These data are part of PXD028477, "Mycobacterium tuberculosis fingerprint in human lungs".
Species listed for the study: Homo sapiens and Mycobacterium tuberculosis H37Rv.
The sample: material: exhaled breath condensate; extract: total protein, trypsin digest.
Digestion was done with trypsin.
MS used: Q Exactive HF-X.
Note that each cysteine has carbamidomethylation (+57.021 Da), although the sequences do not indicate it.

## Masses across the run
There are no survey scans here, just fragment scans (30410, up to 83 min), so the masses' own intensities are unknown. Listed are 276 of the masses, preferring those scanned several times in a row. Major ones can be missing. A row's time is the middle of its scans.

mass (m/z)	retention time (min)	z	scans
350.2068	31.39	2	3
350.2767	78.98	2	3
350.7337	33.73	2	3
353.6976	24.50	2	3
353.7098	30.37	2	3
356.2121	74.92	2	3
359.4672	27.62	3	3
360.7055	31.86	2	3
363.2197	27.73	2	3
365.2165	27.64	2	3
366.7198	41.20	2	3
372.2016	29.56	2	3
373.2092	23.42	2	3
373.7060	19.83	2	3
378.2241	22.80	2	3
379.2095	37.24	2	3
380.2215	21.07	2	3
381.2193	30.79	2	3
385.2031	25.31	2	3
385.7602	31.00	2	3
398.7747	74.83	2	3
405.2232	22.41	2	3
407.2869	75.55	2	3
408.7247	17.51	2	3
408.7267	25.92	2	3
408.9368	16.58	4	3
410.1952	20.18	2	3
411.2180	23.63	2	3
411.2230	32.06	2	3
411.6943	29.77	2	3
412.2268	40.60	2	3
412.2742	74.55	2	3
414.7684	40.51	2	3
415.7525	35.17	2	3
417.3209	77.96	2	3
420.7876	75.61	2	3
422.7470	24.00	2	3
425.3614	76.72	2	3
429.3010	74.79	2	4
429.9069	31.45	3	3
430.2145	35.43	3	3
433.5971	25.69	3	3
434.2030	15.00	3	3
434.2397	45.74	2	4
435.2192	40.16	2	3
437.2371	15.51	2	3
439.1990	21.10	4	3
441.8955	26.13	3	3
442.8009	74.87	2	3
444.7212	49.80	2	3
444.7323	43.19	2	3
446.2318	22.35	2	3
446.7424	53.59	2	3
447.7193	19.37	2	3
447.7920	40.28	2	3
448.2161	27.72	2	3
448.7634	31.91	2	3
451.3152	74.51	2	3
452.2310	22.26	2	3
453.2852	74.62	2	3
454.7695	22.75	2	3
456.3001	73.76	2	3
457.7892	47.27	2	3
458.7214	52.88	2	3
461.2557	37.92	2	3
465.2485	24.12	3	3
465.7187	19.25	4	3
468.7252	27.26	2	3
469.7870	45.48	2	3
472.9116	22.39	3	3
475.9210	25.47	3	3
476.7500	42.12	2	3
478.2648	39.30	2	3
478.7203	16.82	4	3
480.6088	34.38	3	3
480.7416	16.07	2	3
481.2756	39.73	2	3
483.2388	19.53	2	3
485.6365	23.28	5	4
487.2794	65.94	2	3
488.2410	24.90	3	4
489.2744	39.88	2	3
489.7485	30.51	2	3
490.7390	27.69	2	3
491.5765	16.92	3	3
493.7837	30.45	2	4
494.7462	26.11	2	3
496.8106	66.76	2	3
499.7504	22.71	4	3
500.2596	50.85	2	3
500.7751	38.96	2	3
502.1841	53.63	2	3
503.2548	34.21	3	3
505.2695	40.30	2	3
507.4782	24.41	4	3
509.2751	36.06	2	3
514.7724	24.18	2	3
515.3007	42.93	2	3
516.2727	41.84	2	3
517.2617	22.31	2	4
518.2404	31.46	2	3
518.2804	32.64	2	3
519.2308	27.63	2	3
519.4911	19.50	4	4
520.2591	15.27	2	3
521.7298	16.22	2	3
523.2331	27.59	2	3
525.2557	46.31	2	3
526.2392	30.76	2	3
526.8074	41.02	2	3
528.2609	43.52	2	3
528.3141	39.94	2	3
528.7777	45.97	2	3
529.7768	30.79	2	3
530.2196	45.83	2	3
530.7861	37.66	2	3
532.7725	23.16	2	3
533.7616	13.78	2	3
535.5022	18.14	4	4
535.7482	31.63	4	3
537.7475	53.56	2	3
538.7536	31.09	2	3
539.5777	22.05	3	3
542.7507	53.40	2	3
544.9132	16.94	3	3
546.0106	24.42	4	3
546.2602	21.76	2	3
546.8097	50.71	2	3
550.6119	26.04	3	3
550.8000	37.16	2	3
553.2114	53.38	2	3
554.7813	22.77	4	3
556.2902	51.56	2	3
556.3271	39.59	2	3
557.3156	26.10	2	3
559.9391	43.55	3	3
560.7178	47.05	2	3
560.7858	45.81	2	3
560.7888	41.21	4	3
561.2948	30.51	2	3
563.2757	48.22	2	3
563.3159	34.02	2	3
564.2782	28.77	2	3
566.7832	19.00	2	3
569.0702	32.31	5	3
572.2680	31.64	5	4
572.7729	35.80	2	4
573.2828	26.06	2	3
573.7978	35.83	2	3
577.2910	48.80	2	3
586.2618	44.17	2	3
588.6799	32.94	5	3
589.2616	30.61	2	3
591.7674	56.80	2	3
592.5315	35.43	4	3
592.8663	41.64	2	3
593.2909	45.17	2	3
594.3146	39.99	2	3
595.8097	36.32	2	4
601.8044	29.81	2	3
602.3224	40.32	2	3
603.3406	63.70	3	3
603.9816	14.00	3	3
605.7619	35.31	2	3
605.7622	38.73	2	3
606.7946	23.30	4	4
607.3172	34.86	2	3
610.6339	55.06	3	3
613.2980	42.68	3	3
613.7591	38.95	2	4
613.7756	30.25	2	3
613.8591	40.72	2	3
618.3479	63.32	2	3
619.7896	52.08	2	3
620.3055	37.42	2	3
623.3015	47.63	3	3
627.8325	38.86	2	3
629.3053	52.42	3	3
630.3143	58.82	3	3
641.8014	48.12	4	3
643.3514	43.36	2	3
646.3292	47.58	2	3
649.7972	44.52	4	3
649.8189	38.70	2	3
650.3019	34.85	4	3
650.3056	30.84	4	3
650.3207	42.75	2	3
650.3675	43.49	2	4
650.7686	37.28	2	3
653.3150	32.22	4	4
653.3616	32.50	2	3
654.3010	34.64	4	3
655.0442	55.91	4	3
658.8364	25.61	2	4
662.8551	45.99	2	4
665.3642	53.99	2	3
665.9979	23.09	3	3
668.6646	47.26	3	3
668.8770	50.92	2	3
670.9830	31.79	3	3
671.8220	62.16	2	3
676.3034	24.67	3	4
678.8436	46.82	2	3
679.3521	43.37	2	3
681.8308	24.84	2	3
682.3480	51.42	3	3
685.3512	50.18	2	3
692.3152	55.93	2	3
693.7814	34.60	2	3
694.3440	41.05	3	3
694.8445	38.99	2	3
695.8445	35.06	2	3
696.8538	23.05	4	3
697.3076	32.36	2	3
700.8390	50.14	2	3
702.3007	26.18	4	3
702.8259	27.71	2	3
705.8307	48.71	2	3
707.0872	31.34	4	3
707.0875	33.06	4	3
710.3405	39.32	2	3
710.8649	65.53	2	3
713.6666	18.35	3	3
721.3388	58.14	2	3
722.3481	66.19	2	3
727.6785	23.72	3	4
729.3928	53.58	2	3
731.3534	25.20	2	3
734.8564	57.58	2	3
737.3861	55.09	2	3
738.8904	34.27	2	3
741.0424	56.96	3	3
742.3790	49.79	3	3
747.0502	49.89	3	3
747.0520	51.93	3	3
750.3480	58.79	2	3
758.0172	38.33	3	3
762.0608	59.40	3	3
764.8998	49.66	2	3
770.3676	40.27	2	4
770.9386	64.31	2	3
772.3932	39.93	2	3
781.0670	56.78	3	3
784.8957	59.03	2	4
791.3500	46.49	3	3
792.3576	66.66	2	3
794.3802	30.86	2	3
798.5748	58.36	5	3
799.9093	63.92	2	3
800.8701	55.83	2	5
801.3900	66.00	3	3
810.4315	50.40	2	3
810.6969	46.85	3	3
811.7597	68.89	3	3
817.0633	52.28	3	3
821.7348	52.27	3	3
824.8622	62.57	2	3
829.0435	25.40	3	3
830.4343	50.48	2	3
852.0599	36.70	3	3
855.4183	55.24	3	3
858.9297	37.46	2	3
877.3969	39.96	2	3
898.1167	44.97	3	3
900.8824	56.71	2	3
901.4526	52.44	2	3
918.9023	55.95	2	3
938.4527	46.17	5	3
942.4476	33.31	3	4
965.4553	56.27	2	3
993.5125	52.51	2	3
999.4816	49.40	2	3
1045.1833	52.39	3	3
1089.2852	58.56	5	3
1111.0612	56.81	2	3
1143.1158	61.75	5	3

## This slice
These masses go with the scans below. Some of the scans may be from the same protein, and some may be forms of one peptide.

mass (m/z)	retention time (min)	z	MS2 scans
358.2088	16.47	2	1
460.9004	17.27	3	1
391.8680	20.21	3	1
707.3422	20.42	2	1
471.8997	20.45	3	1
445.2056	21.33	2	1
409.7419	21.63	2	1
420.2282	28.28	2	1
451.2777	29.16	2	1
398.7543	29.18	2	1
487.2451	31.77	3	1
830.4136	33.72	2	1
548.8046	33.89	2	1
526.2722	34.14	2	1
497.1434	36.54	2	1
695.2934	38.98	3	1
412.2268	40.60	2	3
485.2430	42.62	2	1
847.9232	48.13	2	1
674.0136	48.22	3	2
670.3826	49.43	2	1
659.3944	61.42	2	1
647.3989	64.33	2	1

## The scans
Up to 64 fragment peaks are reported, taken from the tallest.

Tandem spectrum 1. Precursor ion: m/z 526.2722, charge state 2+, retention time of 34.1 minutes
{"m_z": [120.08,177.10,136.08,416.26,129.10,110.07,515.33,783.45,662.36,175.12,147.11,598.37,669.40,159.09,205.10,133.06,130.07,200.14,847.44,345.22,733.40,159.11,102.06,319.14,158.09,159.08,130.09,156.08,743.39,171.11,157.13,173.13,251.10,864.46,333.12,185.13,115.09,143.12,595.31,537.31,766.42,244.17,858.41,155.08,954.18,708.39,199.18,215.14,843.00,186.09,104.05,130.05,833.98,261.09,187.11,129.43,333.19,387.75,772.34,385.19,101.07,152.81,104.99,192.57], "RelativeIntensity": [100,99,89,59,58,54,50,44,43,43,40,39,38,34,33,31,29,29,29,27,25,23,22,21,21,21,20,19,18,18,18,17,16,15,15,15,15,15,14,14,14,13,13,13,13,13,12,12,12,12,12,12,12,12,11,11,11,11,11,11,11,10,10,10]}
Best match: GFNAM(+15.99)VAGLR, confident
From: Uncharacterized protein Rv1318c (Rv1318c, P9WQ33)
What each peak is: 104.05 imm. M, 120.08 imm. F, 158.09 y1-NH3, 175.12 y1, 177.10 a2, 205.10 b2, 319.14 b3, 333.12 int(NAM(+15.99)), 345.22 y3, 416.26 y4, 515.33 y5, 598.37 y6-CH4SO, 662.36 y6, 669.40 y7-CH4SO, 733.40 y7, 783.45 y8-CH4SO, 847.44 y8

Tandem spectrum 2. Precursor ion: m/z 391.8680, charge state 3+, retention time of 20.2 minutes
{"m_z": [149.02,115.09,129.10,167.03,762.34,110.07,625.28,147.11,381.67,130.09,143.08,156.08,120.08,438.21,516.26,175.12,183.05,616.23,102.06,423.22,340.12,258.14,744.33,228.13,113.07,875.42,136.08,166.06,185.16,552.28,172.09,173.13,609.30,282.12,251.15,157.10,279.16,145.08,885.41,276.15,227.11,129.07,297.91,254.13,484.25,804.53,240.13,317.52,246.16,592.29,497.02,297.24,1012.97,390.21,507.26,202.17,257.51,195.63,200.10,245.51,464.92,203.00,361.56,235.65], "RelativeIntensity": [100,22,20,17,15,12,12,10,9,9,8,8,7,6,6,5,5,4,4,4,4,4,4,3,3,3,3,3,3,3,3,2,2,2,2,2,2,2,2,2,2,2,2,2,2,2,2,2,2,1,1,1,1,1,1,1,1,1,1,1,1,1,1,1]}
Best match: AAGVIHSDFEK, confident
From: Ribosome-binding ATPase YchF (ychF, O53459)
What each peak is: 102.06 imm. E, 110.07 imm. H, 115.09 a2, 120.08 imm. F, 129.10 y1-H2O, 130.09 y1-NH3, 143.08 b2, 147.11 y1, 200.10 b3, 228.13 int(AGV), 258.14 y2-H2O, 276.15 y2, 340.12 int(HSD), 381.67 y6²⁺, 423.22 y3, 438.21 y7²⁺, 507.26 y9-H2O²⁺, 516.26 y9²⁺, 625.28 y5, 744.33 y6-H2O, 762.34 y6, 875.42 y7

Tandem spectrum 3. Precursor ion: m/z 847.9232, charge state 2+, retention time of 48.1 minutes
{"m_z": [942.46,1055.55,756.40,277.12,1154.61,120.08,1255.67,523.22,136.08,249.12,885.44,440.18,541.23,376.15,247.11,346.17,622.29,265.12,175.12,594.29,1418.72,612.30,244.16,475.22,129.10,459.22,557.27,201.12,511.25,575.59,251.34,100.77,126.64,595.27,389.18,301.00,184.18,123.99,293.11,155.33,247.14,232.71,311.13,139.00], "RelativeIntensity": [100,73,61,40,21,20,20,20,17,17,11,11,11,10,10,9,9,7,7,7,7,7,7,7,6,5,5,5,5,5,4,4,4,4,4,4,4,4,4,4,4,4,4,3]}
Best match: FEYTVIGEPVNEAAR, confident
From: Uncharacterized protein Rv1318c (Rv1318c, P9WQ33) (or a close relative)
What each peak is: 120.08 imm. F, 136.08 imm. Y, 175.12 y1, 201.12 int(TV), 247.11 int(YT-H2O), 249.12 a2, 265.12 int(YT), 277.12 b2, 293.11 int(EY), 440.18 b3, 511.25 int(PVNEA), 523.22 b4-H2O, 541.23 b4, 622.29 b5-H2O, 756.40 y7, 885.44 y8, 942.46 y9, 1055.55 y10, 1154.61 y11, 1255.67 y12, 1418.72 y13

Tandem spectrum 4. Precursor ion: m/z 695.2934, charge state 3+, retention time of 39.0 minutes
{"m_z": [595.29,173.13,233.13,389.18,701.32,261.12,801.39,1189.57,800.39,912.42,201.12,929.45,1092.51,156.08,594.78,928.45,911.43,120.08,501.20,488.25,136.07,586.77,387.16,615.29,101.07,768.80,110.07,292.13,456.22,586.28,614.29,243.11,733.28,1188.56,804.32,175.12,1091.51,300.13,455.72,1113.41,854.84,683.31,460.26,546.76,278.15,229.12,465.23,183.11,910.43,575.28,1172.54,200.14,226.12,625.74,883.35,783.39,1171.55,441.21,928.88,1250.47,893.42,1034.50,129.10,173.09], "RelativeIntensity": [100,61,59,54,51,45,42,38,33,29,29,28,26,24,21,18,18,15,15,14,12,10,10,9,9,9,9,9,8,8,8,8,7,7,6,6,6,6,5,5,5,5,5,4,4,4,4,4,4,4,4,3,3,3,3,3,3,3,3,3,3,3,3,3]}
Best match: EVFTAAGGTHDDWDEYDR, fairly confident
From: Conserved protein (Rv1875, O07754)
What each peak is: 110.07 imm. H, 120.08 imm. F, 136.07 imm. Y, 175.12 y1, 201.12 a2, 229.12 b2, 625.74 y9²⁺, 733.28 y12²⁺, 768.80 y13²⁺, 804.32 y14²⁺, 854.84 y15²⁺, 883.35 y6, 1113.41 y8, 1250.47 y9

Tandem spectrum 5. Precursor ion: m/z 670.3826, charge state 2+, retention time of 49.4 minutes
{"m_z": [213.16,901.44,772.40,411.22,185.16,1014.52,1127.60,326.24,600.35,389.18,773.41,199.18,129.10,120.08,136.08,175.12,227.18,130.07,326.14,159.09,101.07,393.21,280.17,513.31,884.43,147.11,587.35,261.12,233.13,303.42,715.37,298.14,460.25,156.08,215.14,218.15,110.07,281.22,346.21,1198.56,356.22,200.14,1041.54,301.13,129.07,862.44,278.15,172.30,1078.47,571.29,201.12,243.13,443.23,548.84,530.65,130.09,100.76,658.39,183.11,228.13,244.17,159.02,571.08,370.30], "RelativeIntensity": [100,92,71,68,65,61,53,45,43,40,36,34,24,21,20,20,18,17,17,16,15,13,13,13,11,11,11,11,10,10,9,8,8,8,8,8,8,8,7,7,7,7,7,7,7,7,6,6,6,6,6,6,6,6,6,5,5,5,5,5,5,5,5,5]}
Best match: IVLLEGDSPAGLR, confident
From: Long conserved protein (Rv2566, Q50732)
What each peak is: 101.07 int(AG-CO), 129.07 int(AG), 175.12 y1, 185.16 a2, 199.18 int(LL-CO), 213.16 b2, 215.14 int(LE-CO), 227.18 int(LL), 243.13 int(LE), 326.24 b3, 356.22 int(LLE), 513.31 y5, 600.35 y6, 715.37 y7, 772.40 y8, 901.44 y9, 1014.52 y10, 1127.60 y11

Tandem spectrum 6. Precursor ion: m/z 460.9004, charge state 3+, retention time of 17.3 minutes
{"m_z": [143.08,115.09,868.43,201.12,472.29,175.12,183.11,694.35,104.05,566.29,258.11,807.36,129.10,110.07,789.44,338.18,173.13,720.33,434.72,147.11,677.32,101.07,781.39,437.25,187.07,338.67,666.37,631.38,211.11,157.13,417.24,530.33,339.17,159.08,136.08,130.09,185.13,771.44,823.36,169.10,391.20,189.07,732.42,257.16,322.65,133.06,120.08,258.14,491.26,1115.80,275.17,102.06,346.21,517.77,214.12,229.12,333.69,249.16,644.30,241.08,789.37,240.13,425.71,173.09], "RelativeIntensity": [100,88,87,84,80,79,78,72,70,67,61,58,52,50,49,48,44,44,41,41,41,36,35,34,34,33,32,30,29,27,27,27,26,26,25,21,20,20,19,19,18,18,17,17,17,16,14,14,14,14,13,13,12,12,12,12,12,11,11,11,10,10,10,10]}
Best match: AAADALSN(+0.98)GHPVTR, confident
From: Glycerol-3-phosphate acyltransferase (plsB, P9WI61)
What each peak is: 110.07 imm. H, 115.09 a2, 143.08 b2, 175.12 y1, 214.12 b3, 258.11 int(AAD), 333.69 y6²⁺, 391.20 y7²⁺, 425.71 y8-H2O²⁺, 434.72 y8²⁺, 472.29 y4, 491.26 y9²⁺, 517.77 y10-H2O²⁺, 666.37 y6, 781.39 y7, 868.43 y8

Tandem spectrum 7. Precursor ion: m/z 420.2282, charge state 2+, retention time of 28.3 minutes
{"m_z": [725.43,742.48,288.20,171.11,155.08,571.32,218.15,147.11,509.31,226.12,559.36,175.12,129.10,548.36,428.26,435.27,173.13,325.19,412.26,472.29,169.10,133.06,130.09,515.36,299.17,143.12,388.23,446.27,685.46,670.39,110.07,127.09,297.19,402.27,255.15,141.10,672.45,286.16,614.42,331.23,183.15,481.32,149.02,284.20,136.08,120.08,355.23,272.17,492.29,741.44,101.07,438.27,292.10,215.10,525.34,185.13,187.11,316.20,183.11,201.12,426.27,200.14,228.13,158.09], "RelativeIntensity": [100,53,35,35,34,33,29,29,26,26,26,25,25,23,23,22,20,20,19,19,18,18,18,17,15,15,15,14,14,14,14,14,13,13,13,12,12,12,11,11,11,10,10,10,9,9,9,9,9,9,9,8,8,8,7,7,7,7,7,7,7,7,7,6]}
Best match: SGM(+15.99)IFIR, fairly confident
From: Glycerol-3-phosphate acyltransferase (plsB, P9WI61)
What each peak is: 120.08 imm. F, 158.09 y1-NH3, 175.12 y1, 288.20 y2, 292.10 b3, 388.23 precursor-CH4SO²⁺, 435.27 y3, 548.36 y4

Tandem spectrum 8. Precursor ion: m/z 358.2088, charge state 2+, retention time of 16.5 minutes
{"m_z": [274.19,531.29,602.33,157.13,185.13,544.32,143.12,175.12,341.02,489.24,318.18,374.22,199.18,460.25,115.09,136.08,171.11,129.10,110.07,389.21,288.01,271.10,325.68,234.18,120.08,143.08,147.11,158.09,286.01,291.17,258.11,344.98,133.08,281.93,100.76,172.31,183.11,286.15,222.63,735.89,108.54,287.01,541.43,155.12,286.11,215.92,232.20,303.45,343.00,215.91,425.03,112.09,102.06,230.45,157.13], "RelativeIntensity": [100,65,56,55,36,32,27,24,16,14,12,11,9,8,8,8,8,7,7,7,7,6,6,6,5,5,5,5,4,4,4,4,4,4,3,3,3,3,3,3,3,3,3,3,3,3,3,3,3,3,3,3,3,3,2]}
Best match: LAAADVR, fairly confident
From: Long conserved protein (Rv2566, Q50732)
What each peak is: 112.09 imm. R-NH3, 115.09 int(AA-CO), 143.08 int(AA), 157.13 a2, 158.09 y1-NH3, 175.12 y1, 185.13 b2, 258.11 int(AAD), 274.19 y2, 389.21 y3, 460.25 y4, 531.29 y5, 602.33 y6

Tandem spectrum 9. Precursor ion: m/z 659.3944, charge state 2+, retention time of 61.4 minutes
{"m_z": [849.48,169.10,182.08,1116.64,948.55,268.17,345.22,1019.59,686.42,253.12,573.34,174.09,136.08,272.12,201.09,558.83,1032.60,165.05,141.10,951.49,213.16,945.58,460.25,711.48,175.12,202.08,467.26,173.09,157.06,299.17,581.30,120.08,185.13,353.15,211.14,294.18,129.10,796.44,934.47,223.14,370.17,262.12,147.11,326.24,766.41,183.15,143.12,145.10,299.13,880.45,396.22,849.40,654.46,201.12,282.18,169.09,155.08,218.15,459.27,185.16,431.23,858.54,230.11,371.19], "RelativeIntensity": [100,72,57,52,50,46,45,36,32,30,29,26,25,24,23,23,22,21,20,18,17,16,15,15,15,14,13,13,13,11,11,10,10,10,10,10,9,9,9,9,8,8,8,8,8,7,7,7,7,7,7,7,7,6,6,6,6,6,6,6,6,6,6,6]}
Best match: ATISSFGPILLAK, fairly confident
From: Conserved protein (Rv2510c, I6Y0X6)
What each peak is: 120.08 imm. F, 129.10 y1-H2O, 145.10 a2, 147.11 y1, 155.08 b2-H2O, 173.09 b2, 201.12 y2-NH3, 218.15 y2, 268.17 b3-H2O, 654.46 y6, 711.48 y7, 858.54 y8, 945.58 y9, 1032.60 y10

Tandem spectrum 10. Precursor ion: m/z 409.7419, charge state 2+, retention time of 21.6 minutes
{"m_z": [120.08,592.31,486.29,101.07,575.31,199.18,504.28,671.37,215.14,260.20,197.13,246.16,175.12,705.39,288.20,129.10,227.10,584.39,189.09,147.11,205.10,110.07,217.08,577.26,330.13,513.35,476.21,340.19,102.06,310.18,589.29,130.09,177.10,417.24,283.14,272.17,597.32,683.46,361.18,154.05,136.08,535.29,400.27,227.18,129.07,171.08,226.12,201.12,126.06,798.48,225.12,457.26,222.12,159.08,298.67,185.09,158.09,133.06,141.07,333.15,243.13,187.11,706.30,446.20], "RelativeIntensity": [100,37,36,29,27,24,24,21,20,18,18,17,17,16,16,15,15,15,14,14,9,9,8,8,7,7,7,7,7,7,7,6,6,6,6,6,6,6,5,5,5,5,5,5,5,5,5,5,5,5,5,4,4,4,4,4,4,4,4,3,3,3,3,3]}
Best match: ILGPQYK, confident
From: Glycerol-3-phosphate acyltransferase (plsB, P9WI61)
What each peak is: 101.07 imm. Q, 129.10 y1-H2O, 130.09 y1-NH3, 136.08 imm. Y, 147.11 y1, 199.18 a2, 227.18 b2, 310.18 y2, 535.29 y4, 592.31 y5, 705.39 y6
Probable co-eluting peptide: SEVDDVALKPR, 3+, precursor 410.22. Ions: 175.12 y1, 217.08 b2, 272.17 y2, 400.27 y3, 513.35 y4, 584.39 y5, 683.46 y6, 798.48 y7

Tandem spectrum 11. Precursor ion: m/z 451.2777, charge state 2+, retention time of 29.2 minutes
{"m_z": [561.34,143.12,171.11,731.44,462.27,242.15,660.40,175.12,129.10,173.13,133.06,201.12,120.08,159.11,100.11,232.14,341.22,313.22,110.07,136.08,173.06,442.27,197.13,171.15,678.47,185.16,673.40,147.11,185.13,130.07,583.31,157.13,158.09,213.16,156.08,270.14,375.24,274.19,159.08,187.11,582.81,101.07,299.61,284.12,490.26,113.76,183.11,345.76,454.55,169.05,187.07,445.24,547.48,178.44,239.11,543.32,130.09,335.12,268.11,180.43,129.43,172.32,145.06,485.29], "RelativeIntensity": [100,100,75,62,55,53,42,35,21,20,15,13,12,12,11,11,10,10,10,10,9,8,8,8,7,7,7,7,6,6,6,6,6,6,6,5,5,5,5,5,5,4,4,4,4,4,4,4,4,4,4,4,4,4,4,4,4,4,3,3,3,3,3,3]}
Best match: GLAVVSTVR, confident
From: Conserved protein (Rv1875, O07754)
What each peak is: 143.12 a2, 157.13 int(LA-CO), 158.09 y1-NH3, 159.11 int(VS-CO), 171.11 b2, 173.13 int(TV-CO), 175.12 y1, 183.11 int(TV-H2O), 185.13 int(LA), 187.11 int(VS), 201.12 int(TV), 242.15 b3, 274.19 y2, 313.22 a4, 341.22 b4, 375.24 y3, 442.27 precursor-H2O²⁺, 445.24 y4-NH3, 462.27 y4, 543.32 y5-H2O, 561.34 y5, 660.40 y6, 731.44 y7

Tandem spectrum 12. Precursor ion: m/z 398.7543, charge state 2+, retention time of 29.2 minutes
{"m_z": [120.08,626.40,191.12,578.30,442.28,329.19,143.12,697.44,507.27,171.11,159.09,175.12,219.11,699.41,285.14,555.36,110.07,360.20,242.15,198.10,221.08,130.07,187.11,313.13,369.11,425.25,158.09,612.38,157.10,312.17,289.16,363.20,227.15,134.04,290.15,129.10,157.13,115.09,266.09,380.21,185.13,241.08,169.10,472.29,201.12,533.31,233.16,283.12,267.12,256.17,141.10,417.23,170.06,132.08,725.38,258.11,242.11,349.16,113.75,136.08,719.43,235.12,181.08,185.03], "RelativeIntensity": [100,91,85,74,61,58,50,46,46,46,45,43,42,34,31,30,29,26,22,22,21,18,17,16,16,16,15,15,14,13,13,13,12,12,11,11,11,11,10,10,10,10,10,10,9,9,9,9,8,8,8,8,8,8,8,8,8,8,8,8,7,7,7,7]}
Best match: VAALLPGR, confident
From: Glycerol-3-phosphate acyltransferase (plsB, P9WI61)
What each peak is: 143.12 a2, 158.09 y1-NH3, 171.11 b2, 175.12 y1, 242.15 b3, 256.17 int(AAL), 312.17 y3-NH3, 329.19 y3, 425.25 y4-NH3, 442.28 y4, 555.36 y5, 626.40 y6, 697.44 y7

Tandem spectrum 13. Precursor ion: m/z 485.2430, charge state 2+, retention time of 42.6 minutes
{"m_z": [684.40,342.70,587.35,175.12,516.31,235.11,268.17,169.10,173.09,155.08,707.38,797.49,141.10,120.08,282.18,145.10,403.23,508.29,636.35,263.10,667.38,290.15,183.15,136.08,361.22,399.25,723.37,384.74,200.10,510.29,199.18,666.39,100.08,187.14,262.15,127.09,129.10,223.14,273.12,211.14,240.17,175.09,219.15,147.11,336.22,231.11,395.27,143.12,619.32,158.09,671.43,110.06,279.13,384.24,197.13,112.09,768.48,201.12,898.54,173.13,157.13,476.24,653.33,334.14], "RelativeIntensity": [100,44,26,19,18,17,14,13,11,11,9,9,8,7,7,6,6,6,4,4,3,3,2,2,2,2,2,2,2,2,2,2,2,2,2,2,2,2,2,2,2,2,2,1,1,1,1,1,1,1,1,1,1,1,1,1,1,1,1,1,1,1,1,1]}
Best match: DFAQFVSR, confident
From: Glycerol-3-phosphate acyltransferase (plsB, P9WI61)
What each peak is: 112.09 imm. R-NH3, 120.08 imm. F, 158.09 y1-NH3, 175.12 y1, 235.11 a2, 262.15 y2, 263.10 b2, 334.14 b3, 361.22 y3, 476.24 precursor-H2O²⁺, 508.29 y4, 619.32 y5-NH3, 636.35 y5, 707.38 y6
Probable co-eluting peptide: ATLPALIDR, 2+, precursor 485.29. Ions: 173.09 b2, 290.15 y2, 403.23 y3, 516.31 y4, 587.35 y5, 684.40 y6, 797.49 y7, 898.54 y8

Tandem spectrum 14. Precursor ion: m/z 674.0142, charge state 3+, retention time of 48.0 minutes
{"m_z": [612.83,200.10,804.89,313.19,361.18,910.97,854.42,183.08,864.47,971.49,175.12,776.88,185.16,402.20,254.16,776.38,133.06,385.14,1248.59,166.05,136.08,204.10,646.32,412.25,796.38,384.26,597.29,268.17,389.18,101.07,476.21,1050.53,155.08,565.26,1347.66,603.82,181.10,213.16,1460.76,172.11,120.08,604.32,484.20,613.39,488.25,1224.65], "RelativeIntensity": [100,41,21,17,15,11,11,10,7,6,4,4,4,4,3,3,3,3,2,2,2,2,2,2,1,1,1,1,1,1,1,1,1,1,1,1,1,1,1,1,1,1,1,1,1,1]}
Best match: AQLVGPDDPRPWLVDGER, confident
From: Conserved protein (Rv1875, O07754)
What each peak is: 101.07 imm. Q, 155.08 int(GP), 172.11 a2, 175.12 y1, 181.10 y3²⁺, 183.08 b2-NH3, 185.16 int(LV-CO), 200.10 b2, 213.16 int(LV), 254.16 int(PR), 313.19 b3, 361.18 y3, 384.26 a4, 385.14 int(GPDD), 412.25 b4, 476.21 y4, 603.82 y10-H2O²⁺, 604.32 y10-NH3²⁺, 612.83 y10²⁺, 776.38 y13²⁺, 776.88 y13²⁺ iso1, 796.38 b8, 804.89 y14²⁺, 854.42 y15²⁺, 910.97 y16²⁺, 971.49 y8, 1224.65 y10

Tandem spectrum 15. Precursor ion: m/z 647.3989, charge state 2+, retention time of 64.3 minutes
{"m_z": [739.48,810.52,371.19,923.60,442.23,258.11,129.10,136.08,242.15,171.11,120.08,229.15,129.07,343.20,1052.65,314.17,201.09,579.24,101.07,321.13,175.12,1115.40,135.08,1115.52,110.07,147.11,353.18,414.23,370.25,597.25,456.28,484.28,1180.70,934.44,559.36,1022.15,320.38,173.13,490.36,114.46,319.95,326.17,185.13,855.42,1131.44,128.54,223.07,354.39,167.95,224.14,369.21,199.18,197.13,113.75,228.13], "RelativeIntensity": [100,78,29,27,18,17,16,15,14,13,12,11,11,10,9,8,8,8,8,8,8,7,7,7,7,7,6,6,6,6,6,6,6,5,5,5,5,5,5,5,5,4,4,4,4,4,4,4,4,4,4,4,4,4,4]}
Best match: IGAEIAPLAAVLR, confident
From: Uncharacterized protein (Rv1868, P95147)
What each peak is: 101.07 int(GA-CO), 129.07 int(GA), 171.11 b2, 175.12 y1, 185.13 int(IA), 201.09 int(AE), 224.14 b3-H2O, 242.15 b3, 258.11 int(GAE), 314.17 int(AEI), 343.20 a4, 353.18 b4-H2O, 370.25 y7²⁺, 371.19 b4, 456.28 a5, 484.28 b5, 739.48 y7, 810.52 y8, 923.60 y9, 1052.65 y10, 1180.70 y12

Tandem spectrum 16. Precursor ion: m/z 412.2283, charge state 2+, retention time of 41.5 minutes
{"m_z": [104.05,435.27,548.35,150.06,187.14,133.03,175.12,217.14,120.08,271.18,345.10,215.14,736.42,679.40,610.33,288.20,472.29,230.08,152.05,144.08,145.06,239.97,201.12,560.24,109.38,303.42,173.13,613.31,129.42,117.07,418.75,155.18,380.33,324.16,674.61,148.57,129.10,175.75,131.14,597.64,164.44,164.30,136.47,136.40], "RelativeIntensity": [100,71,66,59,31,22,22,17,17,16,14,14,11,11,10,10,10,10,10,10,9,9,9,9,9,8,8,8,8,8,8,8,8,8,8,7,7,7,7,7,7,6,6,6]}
Relative to scan 7, this peptide measures about 16.00 Da lighter. The peaks in common include scan 7's y1, y2, y3 and y4.
Best match: SGMIFIR, confident
From: Glycerol-3-phosphate acyltransferase (plsB, P9WI61)
What each peak is: 104.05 imm. M, 117.07 a2, 120.08 imm. F, 145.06 b2, 175.12 y1, 271.18 y2-NH3, 288.20 y2, 435.27 y3, 548.35 y4, 679.40 y5, 736.42 y6

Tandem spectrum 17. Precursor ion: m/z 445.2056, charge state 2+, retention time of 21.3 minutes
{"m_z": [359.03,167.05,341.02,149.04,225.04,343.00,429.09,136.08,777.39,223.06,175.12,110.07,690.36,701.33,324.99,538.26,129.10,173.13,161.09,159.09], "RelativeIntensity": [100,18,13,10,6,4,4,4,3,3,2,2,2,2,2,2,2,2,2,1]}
Best match: TSYTFDR, fairly confident
From: Long conserved protein (Rv2566, Q50732)
What each peak is: 136.08 imm. Y, 161.09 a2, 175.12 y1, 538.26 y4, 701.33 y5

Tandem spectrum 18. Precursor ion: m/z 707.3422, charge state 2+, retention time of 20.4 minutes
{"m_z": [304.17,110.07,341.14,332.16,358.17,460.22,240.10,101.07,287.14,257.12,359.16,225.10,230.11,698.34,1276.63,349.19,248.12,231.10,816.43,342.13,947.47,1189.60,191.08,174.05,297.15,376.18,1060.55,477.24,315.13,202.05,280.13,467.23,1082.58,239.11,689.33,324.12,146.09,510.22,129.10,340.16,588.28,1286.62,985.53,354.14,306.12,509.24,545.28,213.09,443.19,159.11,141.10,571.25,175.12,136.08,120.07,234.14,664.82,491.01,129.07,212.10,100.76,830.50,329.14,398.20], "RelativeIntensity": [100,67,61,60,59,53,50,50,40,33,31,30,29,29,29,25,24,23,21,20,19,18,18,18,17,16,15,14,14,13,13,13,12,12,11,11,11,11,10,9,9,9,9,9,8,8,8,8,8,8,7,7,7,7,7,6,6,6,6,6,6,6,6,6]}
Best match: HSEIMGTINQQR, fairly confident
From: Cell wall synthesis protein Wag31 (wag31, P9WMU1)
What each peak is: 101.07 imm. Q, 110.07 imm. H, 175.12 y1, 225.10 b2, 354.14 b3, 467.23 b4, 545.28 y4, 698.34 precursor-H2O²⁺, 816.43 y7, 947.47 y8, 1060.55 y9, 1189.60 y10, 1276.63 y11

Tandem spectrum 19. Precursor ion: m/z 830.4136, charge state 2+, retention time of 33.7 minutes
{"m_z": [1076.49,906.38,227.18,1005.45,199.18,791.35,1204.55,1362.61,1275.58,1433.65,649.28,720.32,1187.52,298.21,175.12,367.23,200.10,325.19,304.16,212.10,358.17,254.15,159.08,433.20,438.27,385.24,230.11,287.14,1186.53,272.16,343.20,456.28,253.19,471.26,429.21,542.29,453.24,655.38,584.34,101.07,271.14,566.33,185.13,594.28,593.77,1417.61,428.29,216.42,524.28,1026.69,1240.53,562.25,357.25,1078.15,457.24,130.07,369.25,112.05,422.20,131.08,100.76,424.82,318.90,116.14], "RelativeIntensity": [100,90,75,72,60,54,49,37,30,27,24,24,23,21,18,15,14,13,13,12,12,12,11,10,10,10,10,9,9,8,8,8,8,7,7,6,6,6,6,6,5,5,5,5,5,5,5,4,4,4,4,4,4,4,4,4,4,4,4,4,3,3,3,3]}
Best match: LLASAQAVDAASEEER, confident
From: Uncharacterized protein Rv1318c (Rv1318c, P9WQ33)
What each peak is: 101.07 imm. Q, 131.08 int(AS-CO), 159.08 int(AS), 175.12 y1, 185.13 int(LA), 199.18 a2, 200.10 int(AQ), 212.10 int(ASA-H2O), 227.18 b2, 230.11 int(ASA), 254.15 int(LAS-H2O), 271.14 int(AQA), 272.16 int(LAS), 287.14 y2-NH3, 298.21 b3, 304.16 y2, 343.20 int(LASA), 357.25 a4, 358.17 int(ASAQ), 367.23 b4-H2O, 385.24 b4, 428.29 a5, 433.20 y3, 438.27 b5-H2O, 456.28 b5, 562.25 y4, 566.33 b6-H2O, 584.34 b6, 593.77 y11-H2O²⁺, 594.28 y11-H2O²⁺ iso1, 649.28 y5, 655.38 b7, 720.32 y6, 791.35 y7, 906.38 y8, 1005.45 y9, 1076.49 y10, 1186.53 y11-H2O, 1187.52 y11-NH3, 1204.55 y11, 1275.58 y12, 1362.61 y13, 1433.65 y14

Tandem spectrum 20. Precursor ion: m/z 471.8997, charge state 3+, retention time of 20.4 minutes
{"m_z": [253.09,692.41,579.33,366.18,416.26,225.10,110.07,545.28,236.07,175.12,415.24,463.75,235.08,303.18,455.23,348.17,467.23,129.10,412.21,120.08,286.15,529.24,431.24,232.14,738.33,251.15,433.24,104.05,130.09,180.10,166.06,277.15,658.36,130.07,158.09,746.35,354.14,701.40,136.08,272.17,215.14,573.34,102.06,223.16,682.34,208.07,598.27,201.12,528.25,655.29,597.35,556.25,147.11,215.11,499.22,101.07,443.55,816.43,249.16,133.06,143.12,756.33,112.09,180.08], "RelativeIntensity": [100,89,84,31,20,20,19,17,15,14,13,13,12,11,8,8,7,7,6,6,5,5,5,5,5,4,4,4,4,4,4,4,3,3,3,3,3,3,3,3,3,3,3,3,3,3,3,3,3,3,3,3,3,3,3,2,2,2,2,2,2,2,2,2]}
Same neutral mass as scan 18, in a different charge state and at about the same time. Shared peaks include scan 18's b2, b3, b4, y1, y4 and y7.
Best match: HSEIMGTINQQR, confident
From: Cell wall synthesis protein Wag31 (wag31, P9WMU1)
What each peak is: 101.07 imm. Q, 102.06 imm. E, 104.05 imm. M, 110.07 imm. H, 112.09 imm. R-NH3, 158.09 y1-NH3, 175.12 y1, 225.10 b2, 286.15 y2-NH3, 303.18 y2, 354.14 b3, 431.24 y3, 467.23 b4, 528.25 y4-NH3, 545.28 y4, 598.27 b5, 655.29 b6, 658.36 y5, 738.33 b7-H2O, 756.33 b7, 816.43 y7
Probable co-eluting peptide: DHLYIAGR, 2+, precursor 472.75. Ions: 232.14 y2, 253.09 b2, 366.18 b3, 416.26 y4, 529.24 b4, 579.33 y5, 692.41 y6

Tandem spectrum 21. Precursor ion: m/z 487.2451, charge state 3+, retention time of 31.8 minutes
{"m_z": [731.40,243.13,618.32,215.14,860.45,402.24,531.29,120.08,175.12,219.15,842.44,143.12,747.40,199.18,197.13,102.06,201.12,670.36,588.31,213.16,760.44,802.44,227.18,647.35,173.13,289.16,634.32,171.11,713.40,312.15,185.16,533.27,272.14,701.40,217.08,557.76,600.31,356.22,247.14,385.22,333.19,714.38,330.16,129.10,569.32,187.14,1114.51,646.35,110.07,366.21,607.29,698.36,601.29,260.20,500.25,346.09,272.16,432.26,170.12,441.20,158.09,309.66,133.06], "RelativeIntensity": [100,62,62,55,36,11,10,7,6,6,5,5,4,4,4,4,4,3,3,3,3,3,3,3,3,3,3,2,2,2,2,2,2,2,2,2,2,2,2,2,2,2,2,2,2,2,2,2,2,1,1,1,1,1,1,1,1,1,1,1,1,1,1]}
Best match: VFVDDDVTHVTGR, fairly confident
From: Ribosome-binding ATPase YchF (ychF, O53459)
What each peak is: 110.07 imm. H, 120.08 imm. F, 158.09 y1-NH3, 175.12 y1, 219.15 a2, 247.14 b2, 333.19 y3, 385.22 y7²⁺, 432.26 y4, 500.25 y9²⁺, 557.76 y10²⁺, 569.32 y5, 607.29 y11²⁺, 670.36 y6, 1114.51 y10
Probable co-eluting peptide: IEISELNR, 2+, precursor 487.27. Ions: 243.13 b2, 289.16 y2, 356.22 b3, 402.24 y3, 531.29 y4, 618.32 y5, 731.40 y6, 860.45 y7

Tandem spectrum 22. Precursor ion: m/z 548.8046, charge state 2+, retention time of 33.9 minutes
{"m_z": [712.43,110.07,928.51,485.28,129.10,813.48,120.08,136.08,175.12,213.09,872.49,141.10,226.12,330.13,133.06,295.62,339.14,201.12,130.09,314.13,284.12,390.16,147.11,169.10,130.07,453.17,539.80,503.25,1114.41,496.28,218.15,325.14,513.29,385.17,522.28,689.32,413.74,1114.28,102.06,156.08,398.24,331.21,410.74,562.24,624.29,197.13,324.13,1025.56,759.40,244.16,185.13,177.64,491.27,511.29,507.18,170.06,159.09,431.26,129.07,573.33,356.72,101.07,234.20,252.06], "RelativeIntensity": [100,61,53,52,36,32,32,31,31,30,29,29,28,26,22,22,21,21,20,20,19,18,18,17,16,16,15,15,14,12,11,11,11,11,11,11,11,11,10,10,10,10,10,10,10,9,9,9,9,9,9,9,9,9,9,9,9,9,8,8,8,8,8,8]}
Best match: APDTPEVVLR, confident
From: Probable unidentified antibiotic-transport ATP-binding protein ABC transporter (Rv1458c, O53149)
What each peak is: 102.06 imm. E, 141.10 a2, 169.10 b2, 175.12 y1, 284.12 b3, 314.13 int(PDT), 356.72 y6²⁺, 385.17 b4, 398.24 y7-H2O²⁺, 513.29 y9²⁺, 539.80 precursor-H2O²⁺, 712.43 y6, 813.48 y7, 928.51 y8, 1025.56 y9

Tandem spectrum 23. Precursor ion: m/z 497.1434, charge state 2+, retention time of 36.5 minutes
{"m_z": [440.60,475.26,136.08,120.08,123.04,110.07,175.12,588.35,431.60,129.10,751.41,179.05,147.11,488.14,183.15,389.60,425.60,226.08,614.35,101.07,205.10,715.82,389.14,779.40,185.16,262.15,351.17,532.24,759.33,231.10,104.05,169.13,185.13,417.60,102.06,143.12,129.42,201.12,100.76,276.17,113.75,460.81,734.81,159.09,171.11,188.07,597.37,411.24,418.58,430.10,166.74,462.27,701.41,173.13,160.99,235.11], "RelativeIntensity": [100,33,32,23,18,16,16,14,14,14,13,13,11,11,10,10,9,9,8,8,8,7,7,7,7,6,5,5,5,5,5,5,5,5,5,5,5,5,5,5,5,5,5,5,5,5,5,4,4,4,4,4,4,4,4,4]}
Best match: no confident match

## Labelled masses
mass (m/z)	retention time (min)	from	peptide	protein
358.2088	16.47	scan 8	LAAADVR	Long conserved protein (Q50732)
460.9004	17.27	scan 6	AAADALSN(+0.98)GHPVTR	plsB
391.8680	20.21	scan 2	AAGVIHSDFEK	ychF
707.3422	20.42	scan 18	HSEIMGTINQQR	wag31
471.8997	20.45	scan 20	HSEIMGTINQQR	wag31
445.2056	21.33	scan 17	TSYTFDR	Long conserved protein (Q50732)
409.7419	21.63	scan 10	ILGPQYK	plsB
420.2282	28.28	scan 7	SGM(+15.99)IFIR	plsB
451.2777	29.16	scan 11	GLAVVSTVR	Conserved protein (O07754)
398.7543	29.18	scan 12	VAALLPGR	plsB
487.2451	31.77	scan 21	VFVDDDVTHVTGR	ychF
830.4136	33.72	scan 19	LLASAQAVDAASEEER	Rv1318c
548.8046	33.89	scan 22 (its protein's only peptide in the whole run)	APDTPEVVLR	Probable unidentified antibiotic-transport ATP-binding protein ABC transporter (O53149) (rests on one peptide)
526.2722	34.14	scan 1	GFNAM(+15.99)VAGLR	Rv1318c
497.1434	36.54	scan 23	unknown	-
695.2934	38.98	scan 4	EVFTAAGGTHDDWDEYDR	Conserved protein (O07754)
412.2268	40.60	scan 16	SGMIFIR	plsB
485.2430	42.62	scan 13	DFAQFVSR	plsB
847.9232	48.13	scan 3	FEYTVIGEPVNEAAR	Rv1318c (or a close relative)
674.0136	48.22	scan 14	AQLVGPDDPRPWLVDGER	Conserved protein (O07754)
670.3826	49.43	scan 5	IVLLEGDSPAGLR	Long conserved protein (Q50732)
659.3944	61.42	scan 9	ATISSFGPILLAK	Conserved protein (I6Y0X6)
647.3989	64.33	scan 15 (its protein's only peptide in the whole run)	IGAEIAPLAAVLR	Uncharacterized protein (P95147) (rests on one peptide)

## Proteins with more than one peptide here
- Scans 1, 3 and 19: 3 peptides of Uncharacterized protein Rv1318c (Rv1318c, P9WQ33). These scans cover residues 316-325, 469-483 and 495-510 of its 541 residues. 1 of the peptides could also come from a close relative.
- Scans 2 and 21: 2 peptides of Ribosome-binding ATPase YchF (ychF, O53459). These scans cover residues 106-118 and 298-308 of its 357 residues.
- Scans 4, 11 and 14: 3 peptides of Conserved protein (Rv1875, O07754). These scans cover residues 16-24, 85-102 and 109-126 of its 147 residues.
- Scans 5, 8 and 17: 3 peptides of Long conserved protein (Rv2566, Q50732). These scans cover residues 38-44, 358-364 and 568-580 of its 1140 residues.
- Scans 6, 7, 10, 12, 13 and 16: 5 peptides of Glycerol-3-phosphate acyltransferase (plsB, P9WI61). These scans cover residues 105-112, 161-168, 181-187, 317-323 and 542-555 of its 789 residues.